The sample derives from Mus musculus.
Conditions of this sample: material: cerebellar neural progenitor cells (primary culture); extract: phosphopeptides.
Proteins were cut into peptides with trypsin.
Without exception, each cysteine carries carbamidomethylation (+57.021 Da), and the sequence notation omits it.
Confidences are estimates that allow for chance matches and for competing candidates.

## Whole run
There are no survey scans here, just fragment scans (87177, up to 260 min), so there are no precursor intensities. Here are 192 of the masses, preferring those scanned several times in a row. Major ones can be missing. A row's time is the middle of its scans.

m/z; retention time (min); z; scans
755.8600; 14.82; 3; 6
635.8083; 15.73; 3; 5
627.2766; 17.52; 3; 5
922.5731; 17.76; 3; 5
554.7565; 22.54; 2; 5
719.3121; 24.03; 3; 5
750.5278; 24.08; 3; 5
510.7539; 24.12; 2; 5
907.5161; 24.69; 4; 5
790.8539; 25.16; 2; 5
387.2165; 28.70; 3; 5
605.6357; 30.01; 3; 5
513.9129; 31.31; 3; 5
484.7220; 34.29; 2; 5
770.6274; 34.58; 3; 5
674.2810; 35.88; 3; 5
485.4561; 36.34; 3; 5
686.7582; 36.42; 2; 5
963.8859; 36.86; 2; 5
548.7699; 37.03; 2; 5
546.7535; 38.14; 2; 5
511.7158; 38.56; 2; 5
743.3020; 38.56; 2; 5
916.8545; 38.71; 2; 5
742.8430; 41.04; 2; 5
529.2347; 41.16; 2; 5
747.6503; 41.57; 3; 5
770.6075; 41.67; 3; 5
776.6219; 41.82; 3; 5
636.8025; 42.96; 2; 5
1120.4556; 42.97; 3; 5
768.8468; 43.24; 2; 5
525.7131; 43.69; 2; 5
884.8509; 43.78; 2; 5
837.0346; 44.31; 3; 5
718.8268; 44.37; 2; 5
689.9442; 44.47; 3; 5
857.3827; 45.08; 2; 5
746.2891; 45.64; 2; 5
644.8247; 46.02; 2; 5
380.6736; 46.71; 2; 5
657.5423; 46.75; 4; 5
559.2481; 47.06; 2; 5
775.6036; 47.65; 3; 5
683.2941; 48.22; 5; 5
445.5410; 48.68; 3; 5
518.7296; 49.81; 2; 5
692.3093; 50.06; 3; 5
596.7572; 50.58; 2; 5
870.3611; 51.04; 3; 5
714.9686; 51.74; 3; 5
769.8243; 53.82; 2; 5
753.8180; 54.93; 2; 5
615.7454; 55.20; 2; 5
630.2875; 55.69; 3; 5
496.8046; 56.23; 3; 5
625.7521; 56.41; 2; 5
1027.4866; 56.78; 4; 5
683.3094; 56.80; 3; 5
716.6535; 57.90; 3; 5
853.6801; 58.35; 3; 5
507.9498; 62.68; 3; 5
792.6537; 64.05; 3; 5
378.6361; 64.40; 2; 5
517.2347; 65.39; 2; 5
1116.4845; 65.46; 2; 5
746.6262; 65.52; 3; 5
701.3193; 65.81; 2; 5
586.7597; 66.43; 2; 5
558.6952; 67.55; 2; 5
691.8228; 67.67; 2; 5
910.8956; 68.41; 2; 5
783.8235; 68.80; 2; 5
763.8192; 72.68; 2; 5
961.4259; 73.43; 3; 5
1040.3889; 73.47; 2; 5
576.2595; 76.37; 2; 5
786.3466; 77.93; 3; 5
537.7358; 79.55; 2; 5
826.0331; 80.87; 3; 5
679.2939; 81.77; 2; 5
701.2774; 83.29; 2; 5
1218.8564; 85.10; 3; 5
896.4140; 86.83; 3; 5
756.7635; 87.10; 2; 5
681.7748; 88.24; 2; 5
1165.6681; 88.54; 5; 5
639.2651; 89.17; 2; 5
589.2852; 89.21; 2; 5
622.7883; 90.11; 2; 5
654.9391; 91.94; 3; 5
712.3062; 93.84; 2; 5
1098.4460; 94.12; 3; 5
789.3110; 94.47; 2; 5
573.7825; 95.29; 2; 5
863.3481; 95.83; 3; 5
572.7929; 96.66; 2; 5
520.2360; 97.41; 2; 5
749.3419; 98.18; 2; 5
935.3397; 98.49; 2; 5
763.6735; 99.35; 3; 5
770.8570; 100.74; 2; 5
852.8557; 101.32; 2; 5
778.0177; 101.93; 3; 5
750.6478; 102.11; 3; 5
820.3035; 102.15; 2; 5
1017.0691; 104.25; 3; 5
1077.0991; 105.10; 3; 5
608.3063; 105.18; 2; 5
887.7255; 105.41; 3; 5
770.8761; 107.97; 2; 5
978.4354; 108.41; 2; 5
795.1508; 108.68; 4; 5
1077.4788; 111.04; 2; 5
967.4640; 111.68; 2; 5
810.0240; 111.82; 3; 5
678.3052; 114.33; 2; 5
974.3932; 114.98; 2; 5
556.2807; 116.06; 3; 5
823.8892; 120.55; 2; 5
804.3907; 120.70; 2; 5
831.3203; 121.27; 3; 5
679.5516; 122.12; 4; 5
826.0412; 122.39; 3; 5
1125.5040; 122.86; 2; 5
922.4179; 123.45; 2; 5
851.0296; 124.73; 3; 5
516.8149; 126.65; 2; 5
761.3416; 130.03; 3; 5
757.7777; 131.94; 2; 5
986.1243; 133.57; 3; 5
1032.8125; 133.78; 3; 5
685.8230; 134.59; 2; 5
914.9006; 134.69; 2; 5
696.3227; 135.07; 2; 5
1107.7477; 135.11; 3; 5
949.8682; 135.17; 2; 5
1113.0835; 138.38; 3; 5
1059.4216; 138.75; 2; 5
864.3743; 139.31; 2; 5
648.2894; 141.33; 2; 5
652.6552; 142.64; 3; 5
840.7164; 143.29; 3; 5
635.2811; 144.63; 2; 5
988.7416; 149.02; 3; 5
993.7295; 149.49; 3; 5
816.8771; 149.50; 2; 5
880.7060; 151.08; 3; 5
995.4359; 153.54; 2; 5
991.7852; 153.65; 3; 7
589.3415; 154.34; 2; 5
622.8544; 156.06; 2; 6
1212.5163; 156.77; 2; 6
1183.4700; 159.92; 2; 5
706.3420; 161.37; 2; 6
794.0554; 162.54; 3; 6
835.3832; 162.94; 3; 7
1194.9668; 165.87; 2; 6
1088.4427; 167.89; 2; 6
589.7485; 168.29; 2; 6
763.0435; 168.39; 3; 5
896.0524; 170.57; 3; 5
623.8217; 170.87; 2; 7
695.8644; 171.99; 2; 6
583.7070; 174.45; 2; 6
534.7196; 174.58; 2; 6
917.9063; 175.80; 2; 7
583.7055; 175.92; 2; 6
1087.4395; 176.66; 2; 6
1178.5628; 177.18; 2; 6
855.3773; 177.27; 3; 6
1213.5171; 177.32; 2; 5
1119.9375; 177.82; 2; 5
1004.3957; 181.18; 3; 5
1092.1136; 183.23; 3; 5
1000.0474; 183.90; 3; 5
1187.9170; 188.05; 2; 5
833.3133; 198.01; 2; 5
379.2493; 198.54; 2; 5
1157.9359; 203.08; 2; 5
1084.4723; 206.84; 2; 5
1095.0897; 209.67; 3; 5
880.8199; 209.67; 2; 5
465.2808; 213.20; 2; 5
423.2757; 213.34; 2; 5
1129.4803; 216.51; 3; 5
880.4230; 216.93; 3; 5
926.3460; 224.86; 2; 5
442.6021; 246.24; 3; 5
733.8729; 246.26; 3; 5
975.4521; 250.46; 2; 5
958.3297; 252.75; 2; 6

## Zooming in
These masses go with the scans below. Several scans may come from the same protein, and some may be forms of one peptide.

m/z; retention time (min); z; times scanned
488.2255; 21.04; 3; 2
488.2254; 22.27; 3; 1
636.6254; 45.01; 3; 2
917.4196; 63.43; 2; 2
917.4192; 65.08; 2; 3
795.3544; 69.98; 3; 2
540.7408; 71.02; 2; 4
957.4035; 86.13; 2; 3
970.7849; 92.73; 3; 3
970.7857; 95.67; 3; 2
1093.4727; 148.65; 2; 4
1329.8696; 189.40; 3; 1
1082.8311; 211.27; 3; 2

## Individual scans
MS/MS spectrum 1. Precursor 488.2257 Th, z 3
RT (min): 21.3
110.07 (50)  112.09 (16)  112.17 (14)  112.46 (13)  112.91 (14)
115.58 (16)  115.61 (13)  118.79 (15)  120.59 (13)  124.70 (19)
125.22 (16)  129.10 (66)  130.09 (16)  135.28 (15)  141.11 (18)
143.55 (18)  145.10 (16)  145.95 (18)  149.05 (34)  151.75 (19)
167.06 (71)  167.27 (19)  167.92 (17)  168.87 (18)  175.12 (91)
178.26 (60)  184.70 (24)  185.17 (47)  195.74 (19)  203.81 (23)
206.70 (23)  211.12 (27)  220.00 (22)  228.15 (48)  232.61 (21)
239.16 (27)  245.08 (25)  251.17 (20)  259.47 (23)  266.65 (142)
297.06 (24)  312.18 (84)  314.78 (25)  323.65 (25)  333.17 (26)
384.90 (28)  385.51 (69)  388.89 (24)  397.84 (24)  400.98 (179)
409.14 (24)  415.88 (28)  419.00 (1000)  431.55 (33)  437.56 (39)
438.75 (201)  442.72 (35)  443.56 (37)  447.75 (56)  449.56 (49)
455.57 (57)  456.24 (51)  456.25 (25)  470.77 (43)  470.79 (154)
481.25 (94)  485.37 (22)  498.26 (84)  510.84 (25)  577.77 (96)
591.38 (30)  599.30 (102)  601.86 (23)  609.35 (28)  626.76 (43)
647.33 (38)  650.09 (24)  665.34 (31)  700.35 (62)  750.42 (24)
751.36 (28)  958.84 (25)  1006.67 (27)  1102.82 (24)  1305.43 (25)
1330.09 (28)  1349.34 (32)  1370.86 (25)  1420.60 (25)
Peak annotations: [(110.07, "imm(H)"), (112.09, "imm(R-NH3)"), (175.12, "y1+"), (211.12, "b2-NH3+"), (228.15, "b2+"), (312.18, "y2+"), (333.17, "b7-H3PO4++"), (442.72, "y7++"), (455.57, "p-H3PO4+++"), (481.25, "b5-H3PO4+"), (498.26, "y3+"), (599.30, "y4+"), (647.33, "y11-H3PO4++"), (665.34, "b7-H3PO4+"), (700.35, "y5+")]
Best hit: ARPSS(+79.97)PSTTWHR
Confidence: 0.85
Other possibilities: ARPS(+79.97)SPSTTWHR (0.15)
Localization is not certain.
Source protein: MAP7 domain-containing protein 1 (Map7d1, A2AJI0)

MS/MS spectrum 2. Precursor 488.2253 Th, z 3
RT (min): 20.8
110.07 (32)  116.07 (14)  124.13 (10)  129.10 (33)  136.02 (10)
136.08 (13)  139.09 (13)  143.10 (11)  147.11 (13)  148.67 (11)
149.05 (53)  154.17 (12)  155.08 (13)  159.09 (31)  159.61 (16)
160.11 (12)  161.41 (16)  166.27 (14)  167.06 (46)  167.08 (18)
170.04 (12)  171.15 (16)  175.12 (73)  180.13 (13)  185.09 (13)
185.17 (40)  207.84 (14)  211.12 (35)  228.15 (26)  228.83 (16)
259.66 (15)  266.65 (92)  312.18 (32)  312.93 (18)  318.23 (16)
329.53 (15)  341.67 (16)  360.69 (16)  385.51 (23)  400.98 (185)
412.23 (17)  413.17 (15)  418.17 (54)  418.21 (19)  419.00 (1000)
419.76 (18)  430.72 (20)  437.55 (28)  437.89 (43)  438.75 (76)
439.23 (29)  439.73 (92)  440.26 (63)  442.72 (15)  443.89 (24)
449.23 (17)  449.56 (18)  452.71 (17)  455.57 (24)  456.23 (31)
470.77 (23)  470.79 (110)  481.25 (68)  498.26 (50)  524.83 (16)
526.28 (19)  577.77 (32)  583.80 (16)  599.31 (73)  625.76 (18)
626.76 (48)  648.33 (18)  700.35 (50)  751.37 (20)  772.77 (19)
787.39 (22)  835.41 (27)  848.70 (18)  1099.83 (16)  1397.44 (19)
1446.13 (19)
The same precursor as scan 1 and at about the same time. The peaks in common include scan 1's b2+, y1+, y2+, y3+, y4+, y5+ and y7++.
Peak annotations: [(110.07, "imm(H)"), (159.09, "imm(W)"), (175.12, "y1+"), (211.12, "b2-NH3+"), (228.15, "b2+"), (312.18, "y2+"), (341.67, "y5-H2O++"), (412.23, "b4+"), (442.72, "y7++"), (455.57, "p-H3PO4+++"), (481.25, "b5-H3PO4+"), (498.26, "y3+"), (599.31, "y4+"), (700.35, "y5+"), (787.39, "y6+")]
Best hit: ARPSS(+79.97)PSTTWHR
Confidence: 0.98
Source protein: MAP7 domain-containing protein 1 (Map7d1, A2AJI0)

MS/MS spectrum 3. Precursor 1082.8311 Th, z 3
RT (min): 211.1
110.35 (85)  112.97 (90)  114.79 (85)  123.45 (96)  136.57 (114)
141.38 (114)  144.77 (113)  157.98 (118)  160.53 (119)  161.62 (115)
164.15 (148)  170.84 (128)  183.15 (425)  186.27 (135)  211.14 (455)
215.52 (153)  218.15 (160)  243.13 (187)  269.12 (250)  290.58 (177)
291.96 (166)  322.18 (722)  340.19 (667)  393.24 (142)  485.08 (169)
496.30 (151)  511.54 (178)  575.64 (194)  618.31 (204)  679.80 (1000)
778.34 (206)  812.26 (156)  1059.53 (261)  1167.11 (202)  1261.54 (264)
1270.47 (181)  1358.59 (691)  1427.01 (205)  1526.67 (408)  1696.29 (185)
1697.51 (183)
Peak annotations: [(218.15, "y2+"), (269.12, "internal PGN"), (322.18, "b3+"), (340.19, "internal PLE"), (618.31, "y6+"), (679.80, "y12++"), (778.34, "y7+"), (1261.54, "y11+"), (1358.59, "y12+"), (1526.67, "y14+")]
Best hit: (-17.03)-QLPLEPGNPTGQIS(+79.97)PQPAPPQEECPSSEAK
Confidence: 0.55
Other possibilities: (-17.03)-QLPLEPGNPT(+79.97)GQISPQPAPPQEECPSSEAK (0.05); another sequence or form (0.40)
Localization is not certain.
Source protein: MAP7 domain-containing protein 1 (Map7d1, A2AJI0), if the peptide is right

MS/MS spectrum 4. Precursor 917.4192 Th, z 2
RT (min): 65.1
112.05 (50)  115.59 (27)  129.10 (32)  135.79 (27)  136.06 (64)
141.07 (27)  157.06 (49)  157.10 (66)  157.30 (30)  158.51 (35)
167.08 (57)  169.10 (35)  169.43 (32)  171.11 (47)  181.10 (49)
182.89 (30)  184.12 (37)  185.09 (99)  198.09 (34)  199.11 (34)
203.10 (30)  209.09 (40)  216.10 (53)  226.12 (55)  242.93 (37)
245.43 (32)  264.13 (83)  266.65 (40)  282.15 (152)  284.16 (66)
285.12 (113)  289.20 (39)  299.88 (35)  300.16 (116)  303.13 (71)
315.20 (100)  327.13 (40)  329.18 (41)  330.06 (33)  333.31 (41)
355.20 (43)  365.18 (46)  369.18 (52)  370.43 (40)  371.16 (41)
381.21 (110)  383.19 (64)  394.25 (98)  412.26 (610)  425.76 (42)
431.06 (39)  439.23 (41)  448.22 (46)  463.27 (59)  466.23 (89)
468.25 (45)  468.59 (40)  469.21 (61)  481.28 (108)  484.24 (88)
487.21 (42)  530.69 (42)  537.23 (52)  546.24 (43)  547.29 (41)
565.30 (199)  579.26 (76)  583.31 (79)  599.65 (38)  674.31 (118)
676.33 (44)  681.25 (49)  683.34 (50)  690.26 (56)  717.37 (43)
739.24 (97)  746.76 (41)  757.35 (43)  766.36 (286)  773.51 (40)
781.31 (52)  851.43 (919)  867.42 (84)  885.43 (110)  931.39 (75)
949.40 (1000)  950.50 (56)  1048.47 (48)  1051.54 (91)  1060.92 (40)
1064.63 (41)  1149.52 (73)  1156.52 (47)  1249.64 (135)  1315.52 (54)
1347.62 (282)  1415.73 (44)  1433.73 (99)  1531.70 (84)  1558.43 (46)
Peak annotations: [(129.10, "y1-H2O+"), (157.06, "b2-H2O+"), (157.10, "internal PS-CO"), (167.08, "internal PS-H2O"), (169.10, "internal PA"), (171.11, "internal PT-CO"), (181.10, "internal PT-H2O"), (185.09, "internal PS"), (198.09, "internal SQ-H2O"), (199.11, "internal PT"), (203.10, "internal TT"), (216.10, "internal SQ"), (226.12, "internal QP"), (264.13, "internal PSP-H2O"), (282.15, "internal PSP"), (285.12, "b3-H2O+"), (300.16, "internal PTT"), (303.13, "b3+"), (315.20, "y3+"), (355.20, "internal VPAS"), (371.16, "internal PASD"), (383.19, "internal PSPT"), (394.25, "y4-H2O+"), (412.26, "y4+"), (469.21, "b5-H2O+"), (481.28, "y5-H3PO4+"), (484.24, "internal PSPTT"), (487.21, "b5+"), (579.26, "y5+"), (583.31, "internal PSPTTV"), (674.31, "y13++"), (683.34, "y7-H3PO4+"), (717.37, "y15-H3PO4++"), (757.35, "y15-H2O++"), (766.36, "y15++"), (781.31, "y7+"), (851.43, "y9-H3PO4+"), (867.42, "b9-H2O+"), (885.43, "b9+"), (931.39, "y9-H2O+"), (949.40, "y9+"), (950.50, "y10-H3PO4+"), (1048.47, "y10+"), (1051.54, "y11-H3PO4+"), (1149.52, "y11+"), (1249.64, "y13-H3PO4+"), (1347.62, "y13+"), (1433.73, "y15-H3PO4+"), (1531.70, "y15+")]
Best hit: SSQPSPTTVPASDS(+79.97)PPAK
Confidence: 0.99
Source protein: MAP7 domain-containing protein 1 (Map7d1, A2AJI0)

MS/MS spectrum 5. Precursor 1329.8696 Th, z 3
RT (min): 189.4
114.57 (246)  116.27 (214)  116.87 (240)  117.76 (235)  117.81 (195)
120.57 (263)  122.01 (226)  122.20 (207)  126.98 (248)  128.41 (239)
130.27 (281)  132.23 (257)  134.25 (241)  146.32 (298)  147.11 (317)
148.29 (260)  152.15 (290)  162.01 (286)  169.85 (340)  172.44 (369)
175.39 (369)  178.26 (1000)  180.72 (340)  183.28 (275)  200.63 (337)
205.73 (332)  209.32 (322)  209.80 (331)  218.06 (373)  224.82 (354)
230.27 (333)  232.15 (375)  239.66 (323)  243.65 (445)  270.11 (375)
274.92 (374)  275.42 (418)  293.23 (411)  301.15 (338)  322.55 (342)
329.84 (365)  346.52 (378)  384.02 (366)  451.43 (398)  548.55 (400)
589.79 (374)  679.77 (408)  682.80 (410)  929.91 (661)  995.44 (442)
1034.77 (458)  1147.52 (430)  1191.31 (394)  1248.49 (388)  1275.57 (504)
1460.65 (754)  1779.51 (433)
Peak annotations: [(147.11, "y1+"), (929.91, "y18++"), (1147.52, "y10+"), (1275.57, "y12+"), (1460.65, "y15+")]
Best hit: IDFS(+79.97)QGSGSEEEEAAGPDGDAPDWGGAGADQDDEEGLVK
Confidence: 0.20
Other possibilities: IDFSQGS(+79.97)GSEEEEAAGPDGDAPDWGGAGADQDDEEGLVK (0.20); IDFSQGSGS(+79.97)EEEEAAGPDGDAPDWGGAGADQDDEEGLVK (0.15); another sequence or form (0.45)
Localization is not certain.
Source protein: Mediator of RNA polymerase II transcription subunit 17 (Med17, Q8VCD5), if the peptide is right

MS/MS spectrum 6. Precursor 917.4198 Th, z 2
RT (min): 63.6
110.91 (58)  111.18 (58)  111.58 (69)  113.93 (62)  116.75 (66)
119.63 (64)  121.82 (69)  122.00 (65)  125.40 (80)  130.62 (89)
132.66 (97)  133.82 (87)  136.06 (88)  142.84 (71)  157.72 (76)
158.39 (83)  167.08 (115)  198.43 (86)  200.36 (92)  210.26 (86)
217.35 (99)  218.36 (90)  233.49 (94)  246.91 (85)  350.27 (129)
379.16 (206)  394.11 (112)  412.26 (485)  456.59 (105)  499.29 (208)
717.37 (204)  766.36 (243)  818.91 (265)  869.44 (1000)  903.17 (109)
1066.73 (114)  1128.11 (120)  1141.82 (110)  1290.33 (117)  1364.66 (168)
Peak annotations: [(412.26, "y4+"), (499.29, "y5+"), (717.37, "y15-H3PO4++"), (766.36, "y15++"), (869.44, "y9+")]
Best hit: SSQPS(+79.97)PTTVPASDSPPAK
Confidence: 0.45
Other possibilities: SSQPSPT(+79.97)TVPASDSPPAK (0.05); SSQPSPTT(+79.97)VPASDSPPAK (0.05); another sequence or form (0.45)
Localization is not certain.
Source protein: MAP7 domain-containing protein 1 (Map7d1, A2AJI0), if the peptide is right

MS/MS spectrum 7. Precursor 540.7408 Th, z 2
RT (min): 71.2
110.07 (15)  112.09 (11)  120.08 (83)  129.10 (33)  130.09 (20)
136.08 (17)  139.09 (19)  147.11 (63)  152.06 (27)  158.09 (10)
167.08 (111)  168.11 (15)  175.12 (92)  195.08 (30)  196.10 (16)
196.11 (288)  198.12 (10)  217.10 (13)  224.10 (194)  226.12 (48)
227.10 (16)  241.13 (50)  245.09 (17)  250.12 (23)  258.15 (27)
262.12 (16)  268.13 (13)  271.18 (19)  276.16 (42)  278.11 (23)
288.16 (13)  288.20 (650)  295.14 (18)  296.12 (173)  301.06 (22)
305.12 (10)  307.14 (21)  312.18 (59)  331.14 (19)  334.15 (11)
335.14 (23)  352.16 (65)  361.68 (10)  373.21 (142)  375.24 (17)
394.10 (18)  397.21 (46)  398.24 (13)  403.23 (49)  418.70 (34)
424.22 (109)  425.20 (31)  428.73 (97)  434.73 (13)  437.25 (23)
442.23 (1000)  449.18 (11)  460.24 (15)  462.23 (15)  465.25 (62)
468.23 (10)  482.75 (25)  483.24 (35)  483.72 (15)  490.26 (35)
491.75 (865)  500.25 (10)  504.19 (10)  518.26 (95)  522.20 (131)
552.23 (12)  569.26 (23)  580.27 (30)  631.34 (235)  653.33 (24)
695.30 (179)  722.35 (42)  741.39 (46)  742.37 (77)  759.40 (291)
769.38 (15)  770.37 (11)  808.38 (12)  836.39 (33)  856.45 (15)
Peak annotations: [(112.09, "imm(R-NH3)"), (158.09, "y1-NH3+"), (175.12, "y1+"), (198.12, "internal PQ-CO"), (224.10, "b3-H3PO4+"), (226.12, "internal PQ"), (271.18, "y2-NH3+"), (288.20, "y2+"), (352.16, "b4-H3PO4+"), (403.23, "y3+"), (428.73, "y7++"), (465.25, "b5-H3PO4+"), (491.75, "p-H3PO4++"), (500.25, "y4-H2O+"), (518.26, "y4+"), (569.26, "internal PQLDD"), (580.27, "b6-H3PO4+"), (631.34, "y5+"), (695.30, "b7-H3PO4+"), (741.39, "y6-H2O+"), (742.37, "y6-NH3+"), (759.40, "y6+"), (808.38, "b8-H3PO4+"), (856.45, "y7+")]
Best hit: GS(+79.97)PQLDDIR
Confidence: 0.99
Source protein: Translation initiation factor eIF2B subunit epsilon (Eif2b5, Q8CHW4)

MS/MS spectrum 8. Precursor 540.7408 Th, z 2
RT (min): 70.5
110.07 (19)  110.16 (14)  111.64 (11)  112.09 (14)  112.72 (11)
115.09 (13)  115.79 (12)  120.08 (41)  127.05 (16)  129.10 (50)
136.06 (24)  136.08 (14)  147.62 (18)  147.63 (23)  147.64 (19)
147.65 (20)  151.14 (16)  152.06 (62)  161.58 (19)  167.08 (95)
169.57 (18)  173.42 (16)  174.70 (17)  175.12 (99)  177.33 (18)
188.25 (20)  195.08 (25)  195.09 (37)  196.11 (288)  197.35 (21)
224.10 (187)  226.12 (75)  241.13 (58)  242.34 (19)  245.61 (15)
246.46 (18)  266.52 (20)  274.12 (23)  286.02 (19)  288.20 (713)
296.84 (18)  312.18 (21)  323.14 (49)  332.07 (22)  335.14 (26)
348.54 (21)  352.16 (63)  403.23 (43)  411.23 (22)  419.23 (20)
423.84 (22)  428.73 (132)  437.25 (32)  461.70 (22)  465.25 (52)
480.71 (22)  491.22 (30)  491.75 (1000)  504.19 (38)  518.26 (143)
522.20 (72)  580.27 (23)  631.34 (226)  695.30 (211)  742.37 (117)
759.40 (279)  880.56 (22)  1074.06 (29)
Same precursor as scan 7. Shared peaks include scan 7's y1+, y2+, y3+, y4+, y5+, y6+ and y7++.
Peak annotations: [(112.09, "imm(R-NH3)"), (127.05, "b2-H3PO4+"), (175.12, "y1+"), (224.10, "b3-H3PO4+"), (226.12, "internal PQ"), (288.20, "y2+"), (352.16, "b4-H3PO4+"), (403.23, "y3+"), (428.73, "y7++"), (465.25, "b5-H3PO4+"), (491.75, "p-H3PO4++"), (518.26, "y4+"), (580.27, "b6-H3PO4+"), (631.34, "y5+"), (695.30, "b7-H3PO4+"), (742.37, "y6-NH3+"), (759.40, "y6+")]
Best hit: GS(+79.97)PQLDDIR
Confidence: 0.99
Source protein: Translation initiation factor eIF2B subunit epsilon (Eif2b5, Q8CHW4)

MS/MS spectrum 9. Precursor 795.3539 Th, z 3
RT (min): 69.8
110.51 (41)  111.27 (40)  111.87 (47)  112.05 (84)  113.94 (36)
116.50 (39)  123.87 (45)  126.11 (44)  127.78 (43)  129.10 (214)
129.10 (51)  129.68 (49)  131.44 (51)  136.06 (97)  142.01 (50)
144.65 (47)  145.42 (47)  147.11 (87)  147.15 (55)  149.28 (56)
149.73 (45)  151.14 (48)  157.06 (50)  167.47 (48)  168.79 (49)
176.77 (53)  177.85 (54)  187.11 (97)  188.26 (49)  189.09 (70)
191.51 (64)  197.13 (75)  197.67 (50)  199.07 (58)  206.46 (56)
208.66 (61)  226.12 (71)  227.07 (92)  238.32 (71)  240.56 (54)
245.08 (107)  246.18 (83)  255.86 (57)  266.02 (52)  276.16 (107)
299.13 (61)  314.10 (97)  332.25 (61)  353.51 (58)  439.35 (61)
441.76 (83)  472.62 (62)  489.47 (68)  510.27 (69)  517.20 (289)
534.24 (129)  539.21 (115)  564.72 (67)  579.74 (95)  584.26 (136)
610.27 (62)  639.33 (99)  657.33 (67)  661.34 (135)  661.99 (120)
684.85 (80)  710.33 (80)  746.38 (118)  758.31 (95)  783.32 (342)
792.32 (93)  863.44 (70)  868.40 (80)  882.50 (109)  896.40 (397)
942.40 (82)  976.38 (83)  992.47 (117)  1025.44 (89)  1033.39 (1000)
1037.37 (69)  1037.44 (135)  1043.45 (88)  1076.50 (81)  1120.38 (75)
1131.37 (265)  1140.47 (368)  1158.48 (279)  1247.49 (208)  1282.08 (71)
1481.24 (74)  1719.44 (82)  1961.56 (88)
Peak annotations: [(129.10, "y1-H2O+"), (147.11, "y1+"), (157.06, "b2-H2O+"), (246.18, "y2+"), (441.76, "y8++"), (661.34, "y13-H3PO4++"), (710.33, "y13++"), (882.50, "y8+"), (992.47, "y19-H3PO4++")]
Best hit: SSQPS(+79.97)PTTVPASDS(+79.97)PPAKQDVK
Confidence: 0.35
Other possibilities: SSQPS(+79.97)PTTVPAS(+79.97)DSPPAKQDVK (0.15); another sequence or form (0.50)
Localization is not certain.
Source protein: MAP7 domain-containing protein 1 (Map7d1, A2AJI0), if the peptide is right

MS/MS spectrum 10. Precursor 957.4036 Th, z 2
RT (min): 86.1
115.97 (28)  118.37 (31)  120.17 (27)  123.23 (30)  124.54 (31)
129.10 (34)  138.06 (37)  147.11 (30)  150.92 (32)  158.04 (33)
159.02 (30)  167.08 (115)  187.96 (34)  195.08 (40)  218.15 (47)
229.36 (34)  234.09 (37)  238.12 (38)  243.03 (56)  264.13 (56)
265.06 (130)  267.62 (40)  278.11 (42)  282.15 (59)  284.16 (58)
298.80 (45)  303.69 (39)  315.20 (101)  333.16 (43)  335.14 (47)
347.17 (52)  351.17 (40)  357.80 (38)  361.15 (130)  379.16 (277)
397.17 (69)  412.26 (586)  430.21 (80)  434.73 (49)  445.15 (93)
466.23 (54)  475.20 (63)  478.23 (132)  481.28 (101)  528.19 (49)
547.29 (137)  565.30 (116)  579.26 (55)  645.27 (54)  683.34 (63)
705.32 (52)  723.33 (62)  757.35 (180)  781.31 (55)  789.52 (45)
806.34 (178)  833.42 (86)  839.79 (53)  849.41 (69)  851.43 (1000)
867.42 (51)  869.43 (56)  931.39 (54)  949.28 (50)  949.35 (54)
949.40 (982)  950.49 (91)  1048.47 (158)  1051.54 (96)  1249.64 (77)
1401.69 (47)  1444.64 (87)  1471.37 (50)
Against scan 4, this peptide measures about 79.97 Da heavier. The peaks in common include that scan's y3+, y4+, y5+, y7+, y9+ and y10+. Shifted by that mass, divided by the ion's charge: that scan's y15++ to 806.34.
Peak annotations: [(129.10, "y1-H2O+"), (147.11, "y1+"), (218.15, "y2+"), (265.06, "internal PS(+79.97)"), (315.20, "y3+"), (412.26, "y4+"), (475.20, "y9++"), (481.28, "y5-H3PO4+"), (579.26, "y5+"), (683.34, "y7-H3PO4+"), (757.35, "y15-H3PO4++"), (781.31, "y7+"), (806.34, "y15++"), (851.43, "y9-H3PO4+"), (867.42, "b9-H3PO4+"), (931.39, "y9-H2O+"), (949.40, "y9+"), (950.49, "y10-H3PO4+"), (1048.47, "y10+"), (1051.54, "y11-H3PO4+"), (1249.64, "y13-H3PO4+")]
Best hit: SSQPS(+79.97)PTTVPASDS(+79.97)PPAK
Confidence: 0.99
Source protein: MAP7 domain-containing protein 1 (Map7d1, A2AJI0)

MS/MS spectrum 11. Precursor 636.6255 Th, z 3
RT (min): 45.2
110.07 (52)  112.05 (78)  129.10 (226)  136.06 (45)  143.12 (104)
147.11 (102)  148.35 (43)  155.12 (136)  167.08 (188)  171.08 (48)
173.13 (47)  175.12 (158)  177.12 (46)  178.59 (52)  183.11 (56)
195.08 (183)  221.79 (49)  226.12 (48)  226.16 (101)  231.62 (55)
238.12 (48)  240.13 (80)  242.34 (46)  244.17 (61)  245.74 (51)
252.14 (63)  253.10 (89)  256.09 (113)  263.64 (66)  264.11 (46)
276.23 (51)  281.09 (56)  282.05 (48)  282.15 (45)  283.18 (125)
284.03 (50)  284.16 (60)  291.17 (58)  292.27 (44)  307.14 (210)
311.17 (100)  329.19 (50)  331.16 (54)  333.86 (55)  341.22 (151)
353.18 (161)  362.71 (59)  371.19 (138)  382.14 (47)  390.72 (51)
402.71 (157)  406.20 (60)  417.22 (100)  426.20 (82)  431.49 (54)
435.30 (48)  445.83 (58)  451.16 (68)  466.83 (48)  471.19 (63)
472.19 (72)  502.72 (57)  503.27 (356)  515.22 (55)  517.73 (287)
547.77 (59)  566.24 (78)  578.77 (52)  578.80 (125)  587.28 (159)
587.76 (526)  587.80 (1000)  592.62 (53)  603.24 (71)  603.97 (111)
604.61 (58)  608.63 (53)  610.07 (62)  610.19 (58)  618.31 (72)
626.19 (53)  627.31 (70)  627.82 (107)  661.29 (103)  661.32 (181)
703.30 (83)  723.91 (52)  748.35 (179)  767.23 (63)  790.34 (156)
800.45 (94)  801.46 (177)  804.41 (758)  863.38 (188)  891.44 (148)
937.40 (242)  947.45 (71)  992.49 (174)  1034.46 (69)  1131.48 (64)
Peak annotations: [(129.10, "y1-H2O+"), (147.11, "y1+"), (226.16, "b2+"), (252.14, "y4++"), (307.14, "y2+"), (503.27, "y4+"), (603.24, "b10++"), (603.97, "p-H3PO4+++"), (703.30, "b12++"), (947.45, "y8+")]
Best hit: KPRPS(+79.97)EADDESLPVCK
Confidence: 0.85
Other possibilities: another sequence or form (0.15)
Source protein: Ribonuclease P protein subunit p30 (Rpp30, O88796)

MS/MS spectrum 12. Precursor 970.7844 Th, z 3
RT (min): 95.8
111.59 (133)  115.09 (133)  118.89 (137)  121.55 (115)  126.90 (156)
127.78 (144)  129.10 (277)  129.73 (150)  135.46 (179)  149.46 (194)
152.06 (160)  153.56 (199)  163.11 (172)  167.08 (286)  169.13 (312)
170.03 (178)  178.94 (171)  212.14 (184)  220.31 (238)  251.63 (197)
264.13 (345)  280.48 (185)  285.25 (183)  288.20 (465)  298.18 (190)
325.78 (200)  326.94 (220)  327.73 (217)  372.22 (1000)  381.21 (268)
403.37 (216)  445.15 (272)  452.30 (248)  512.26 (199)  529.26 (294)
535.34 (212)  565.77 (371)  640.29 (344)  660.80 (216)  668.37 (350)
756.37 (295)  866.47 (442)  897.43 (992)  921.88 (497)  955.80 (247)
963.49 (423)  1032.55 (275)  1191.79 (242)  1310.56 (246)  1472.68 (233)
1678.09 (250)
Peak annotations: [(115.09, "a2+"), (129.10, "y1-H2O+"), (372.22, "y3+"), (381.21, "internal PSPV"), (529.26, "b5+"), (565.77, "y10++"), (640.29, "b6-H2O+"), (668.37, "y6+"), (866.47, "y8+"), (897.43, "b9+"), (1032.55, "y10-H3PO4+")]
Best hit: AAEEKEPAAPAS(+79.97)PAPSPVPS(+79.97)PTPAQPQK
Confidence: 0.40
Other possibilities: AAEEKEPAAPASPAPS(+79.97)PVPS(+79.97)PTPAQPQK (0.20); another sequence or form (0.40)
Localization is not certain.
Source protein: MAP7 domain-containing protein 1 (Map7d1, A2AJI0), if the peptide is right

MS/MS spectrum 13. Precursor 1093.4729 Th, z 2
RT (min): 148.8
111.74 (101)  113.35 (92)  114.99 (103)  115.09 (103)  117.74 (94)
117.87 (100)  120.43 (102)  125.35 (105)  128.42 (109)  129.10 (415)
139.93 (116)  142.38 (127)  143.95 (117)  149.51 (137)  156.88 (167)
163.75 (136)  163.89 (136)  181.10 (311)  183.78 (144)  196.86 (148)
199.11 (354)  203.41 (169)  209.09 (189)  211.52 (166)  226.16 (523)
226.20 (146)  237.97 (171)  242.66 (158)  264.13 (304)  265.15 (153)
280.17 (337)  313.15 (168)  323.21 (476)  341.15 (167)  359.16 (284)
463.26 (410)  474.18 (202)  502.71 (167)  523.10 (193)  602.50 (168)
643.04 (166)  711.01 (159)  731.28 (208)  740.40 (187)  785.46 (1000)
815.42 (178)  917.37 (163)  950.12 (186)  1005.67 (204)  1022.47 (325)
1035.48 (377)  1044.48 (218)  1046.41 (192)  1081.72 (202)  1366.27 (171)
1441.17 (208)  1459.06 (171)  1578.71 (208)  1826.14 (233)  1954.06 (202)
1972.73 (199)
Peak annotations: [(265.15, "y2+"), (323.21, "internal PPK"), (341.15, "b3-H2O+"), (359.16, "b3+"), (463.26, "y4+"), (474.18, "b4+"), (731.28, "b6+"), (785.46, "y7+"), (917.37, "b7+"), (1044.48, "p-H3PO4++"), (1046.41, "b8+")]
Best hit: DKDDQEWESTS(+79.97)PPKPTVF
Confidence: 0.60
Other possibilities: DKDDQEWES(+79.97)TSPPKPTVF (0.20); DKDDQEWEST(+79.97)SPPKPTVF (0.10)
Localization is not certain.
Source protein: Death-associated protein 1 (Dap, Q91XC8)

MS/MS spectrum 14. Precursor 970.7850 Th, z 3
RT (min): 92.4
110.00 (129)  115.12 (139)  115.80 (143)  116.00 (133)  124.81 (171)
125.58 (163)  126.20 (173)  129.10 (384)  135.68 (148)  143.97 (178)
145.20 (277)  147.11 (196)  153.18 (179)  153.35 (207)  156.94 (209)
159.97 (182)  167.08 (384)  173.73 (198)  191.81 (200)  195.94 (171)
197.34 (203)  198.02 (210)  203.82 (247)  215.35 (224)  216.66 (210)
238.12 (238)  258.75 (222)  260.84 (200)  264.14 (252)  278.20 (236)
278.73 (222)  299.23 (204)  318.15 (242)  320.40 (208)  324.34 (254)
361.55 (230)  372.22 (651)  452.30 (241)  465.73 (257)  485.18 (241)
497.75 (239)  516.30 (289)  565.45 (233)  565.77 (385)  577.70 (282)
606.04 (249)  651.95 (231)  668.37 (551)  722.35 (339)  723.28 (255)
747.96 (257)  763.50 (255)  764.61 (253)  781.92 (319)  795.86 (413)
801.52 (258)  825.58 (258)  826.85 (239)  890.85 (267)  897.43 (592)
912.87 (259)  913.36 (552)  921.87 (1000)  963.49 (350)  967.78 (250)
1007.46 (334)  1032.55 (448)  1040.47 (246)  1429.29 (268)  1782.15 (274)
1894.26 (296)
Peak annotations: [(129.10, "y1-H2O+"), (147.11, "y1+"), (372.22, "y3+"), (497.75, "b10++"), (565.77, "y10++"), (668.37, "y6+"), (795.86, "y14++"), (897.43, "b9+"), (1007.46, "y19++"), (1032.55, "y10-H3PO4+")]
Best hit: AAEEKEPAAPASPAPS(+79.97)PVPS(+79.97)PTPAQPQK
Confidence: 0.50
Other possibilities: AAEEKEPAAPASPAPS(+79.97)PVPSPT(+79.97)PAQPQK (0.20); AAEEKEPAAPAS(+79.97)PAPSPVPS(+79.97)PTPAQPQK (0.10); another sequence or form (0.20)
Localization is not certain.
Source protein: MAP7 domain-containing protein 1 (Map7d1, A2AJI0)

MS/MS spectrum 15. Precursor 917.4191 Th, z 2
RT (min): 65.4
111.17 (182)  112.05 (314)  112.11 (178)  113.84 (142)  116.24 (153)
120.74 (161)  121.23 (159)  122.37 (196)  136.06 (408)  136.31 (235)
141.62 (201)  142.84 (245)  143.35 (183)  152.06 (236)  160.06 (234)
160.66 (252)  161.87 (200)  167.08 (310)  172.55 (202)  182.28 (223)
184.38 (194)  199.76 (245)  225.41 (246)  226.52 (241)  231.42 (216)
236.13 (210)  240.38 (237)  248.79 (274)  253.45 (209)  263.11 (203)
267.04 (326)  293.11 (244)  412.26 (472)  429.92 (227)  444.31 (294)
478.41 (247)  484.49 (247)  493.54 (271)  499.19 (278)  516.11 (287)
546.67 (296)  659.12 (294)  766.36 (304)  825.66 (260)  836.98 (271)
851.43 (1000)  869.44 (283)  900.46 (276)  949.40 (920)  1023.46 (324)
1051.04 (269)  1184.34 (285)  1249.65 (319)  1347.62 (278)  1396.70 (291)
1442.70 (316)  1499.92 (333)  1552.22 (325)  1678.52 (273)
Peak annotations: [(412.26, "y4+"), (766.36, "y15++"), (851.43, "y9-H3PO4+"), (949.40, "y9+"), (1249.65, "y13-H3PO4+"), (1347.62, "y13+")]
Best hit: SSQPSPTTVPASDS(+79.97)PPAK
Confidence: 0.50
Other possibilities: SSQPSPTTVPAS(+79.97)DSPPAK (0.10); another sequence or form (0.40)
Localization is not certain.
Source protein: MAP7 domain-containing protein 1 (Map7d1, A2AJI0), if the peptide is right

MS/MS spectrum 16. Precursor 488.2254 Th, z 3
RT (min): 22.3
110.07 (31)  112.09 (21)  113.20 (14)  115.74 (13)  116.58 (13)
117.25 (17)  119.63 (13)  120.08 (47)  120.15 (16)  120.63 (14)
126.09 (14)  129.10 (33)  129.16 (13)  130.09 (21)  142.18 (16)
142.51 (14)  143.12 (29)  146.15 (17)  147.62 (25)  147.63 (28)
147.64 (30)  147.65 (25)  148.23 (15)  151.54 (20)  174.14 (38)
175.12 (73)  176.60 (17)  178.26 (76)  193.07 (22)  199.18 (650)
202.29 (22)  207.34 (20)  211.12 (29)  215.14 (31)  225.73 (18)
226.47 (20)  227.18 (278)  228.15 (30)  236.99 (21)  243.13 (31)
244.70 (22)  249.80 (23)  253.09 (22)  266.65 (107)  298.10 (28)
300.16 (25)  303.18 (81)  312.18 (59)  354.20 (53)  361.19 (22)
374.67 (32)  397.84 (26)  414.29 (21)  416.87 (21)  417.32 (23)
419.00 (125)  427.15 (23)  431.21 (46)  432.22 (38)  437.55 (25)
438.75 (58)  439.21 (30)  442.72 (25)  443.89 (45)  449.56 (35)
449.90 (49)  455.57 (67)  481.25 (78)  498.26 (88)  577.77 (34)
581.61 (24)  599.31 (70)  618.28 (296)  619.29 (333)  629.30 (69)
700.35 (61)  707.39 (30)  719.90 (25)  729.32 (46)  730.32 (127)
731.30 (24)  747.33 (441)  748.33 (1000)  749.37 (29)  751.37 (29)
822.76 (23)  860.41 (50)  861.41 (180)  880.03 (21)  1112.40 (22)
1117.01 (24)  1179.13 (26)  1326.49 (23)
Same precursor as scan 2. Shared peaks include that scan's b2+, y1+, y2+, y3+, y4+, y5+ and y7++.
Peak annotations: [(110.07, "imm(H)"), (112.09, "imm(R-NH3)"), (175.12, "y1+"), (211.12, "b2-NH3+"), (228.15, "b2+"), (300.16, "y4++"), (312.18, "y2+"), (442.72, "y7++"), (455.57, "p-H3PO4+++"), (481.25, "b5-H3PO4+"), (498.26, "y3+"), (599.31, "y4+"), (700.35, "y5+")]
Best hit: ARPSS(+79.97)PSTTWHR
Confidence: 0.70
Other possibilities: ARPS(+79.97)SPSTTWHR (0.20)
Localization is not certain.
Source protein: MAP7 domain-containing protein 1 (Map7d1, A2AJI0)

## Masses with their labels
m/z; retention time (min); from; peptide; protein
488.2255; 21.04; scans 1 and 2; ARPSS(+79.97)PSTTWHR; Map7d1
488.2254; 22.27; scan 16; ARPSS(+79.97)PSTTWHR (site uncertain); Map7d1
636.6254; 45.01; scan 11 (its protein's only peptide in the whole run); KPRPS(+79.97)EADDESLPVCK; Rpp30 (rests on one peptide)
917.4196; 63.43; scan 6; SSQPS(+79.97)PTTVPASDSPPAK (only a guess); Map7d1, if the peptide is right
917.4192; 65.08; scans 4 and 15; SSQPSPTTVPASDS(+79.97)PPAK; Map7d1
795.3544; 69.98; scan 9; SSQPS(+79.97)PTTVPASDS(+79.97)PPAKQDVK (only a guess); Map7d1, if the peptide is right
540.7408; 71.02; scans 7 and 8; GS(+79.97)PQLDDIR; Eif2b5
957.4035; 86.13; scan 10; SSQPS(+79.97)PTTVPASDS(+79.97)PPAK; Map7d1
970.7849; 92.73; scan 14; AAEEKEPAAPASPAPS(+79.97)PVPS(+79.97)PTPAQPQK (site uncertain); Map7d1
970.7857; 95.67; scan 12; AAEEKEPAAPAS(+79.97)PAPSPVPS(+79.97)PTPAQPQK (only a guess); Map7d1, if the peptide is right
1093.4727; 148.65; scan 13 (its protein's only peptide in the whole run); DKDDQEWESTS(+79.97)PPKPTVF (site uncertain); Dap (rests on one peptide)
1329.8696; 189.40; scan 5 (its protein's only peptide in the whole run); IDFS(+79.97)QGSGSEEEEAAGPDGDAPDWGGAGADQDDEEGLVK (only a guess); Med17, if the peptide is right (rests on one peptide)
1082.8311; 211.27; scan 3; (-17.03)-QLPLEPGNPTGQIS(+79.97)PQPAPPQEECPSSEAK (uncertain); Map7d1, if the peptide is right

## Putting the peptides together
- Scans 1, 2, 4, 10, 14 and 16: 3 peptides of MAP7 domain-containing protein 1 (Map7d1, A2AJI0). These scans cover residues 114-131, 465-476 and 533-560 of its 846 residues. Scans 3, 6, 9, 12 and 15 may belong here too.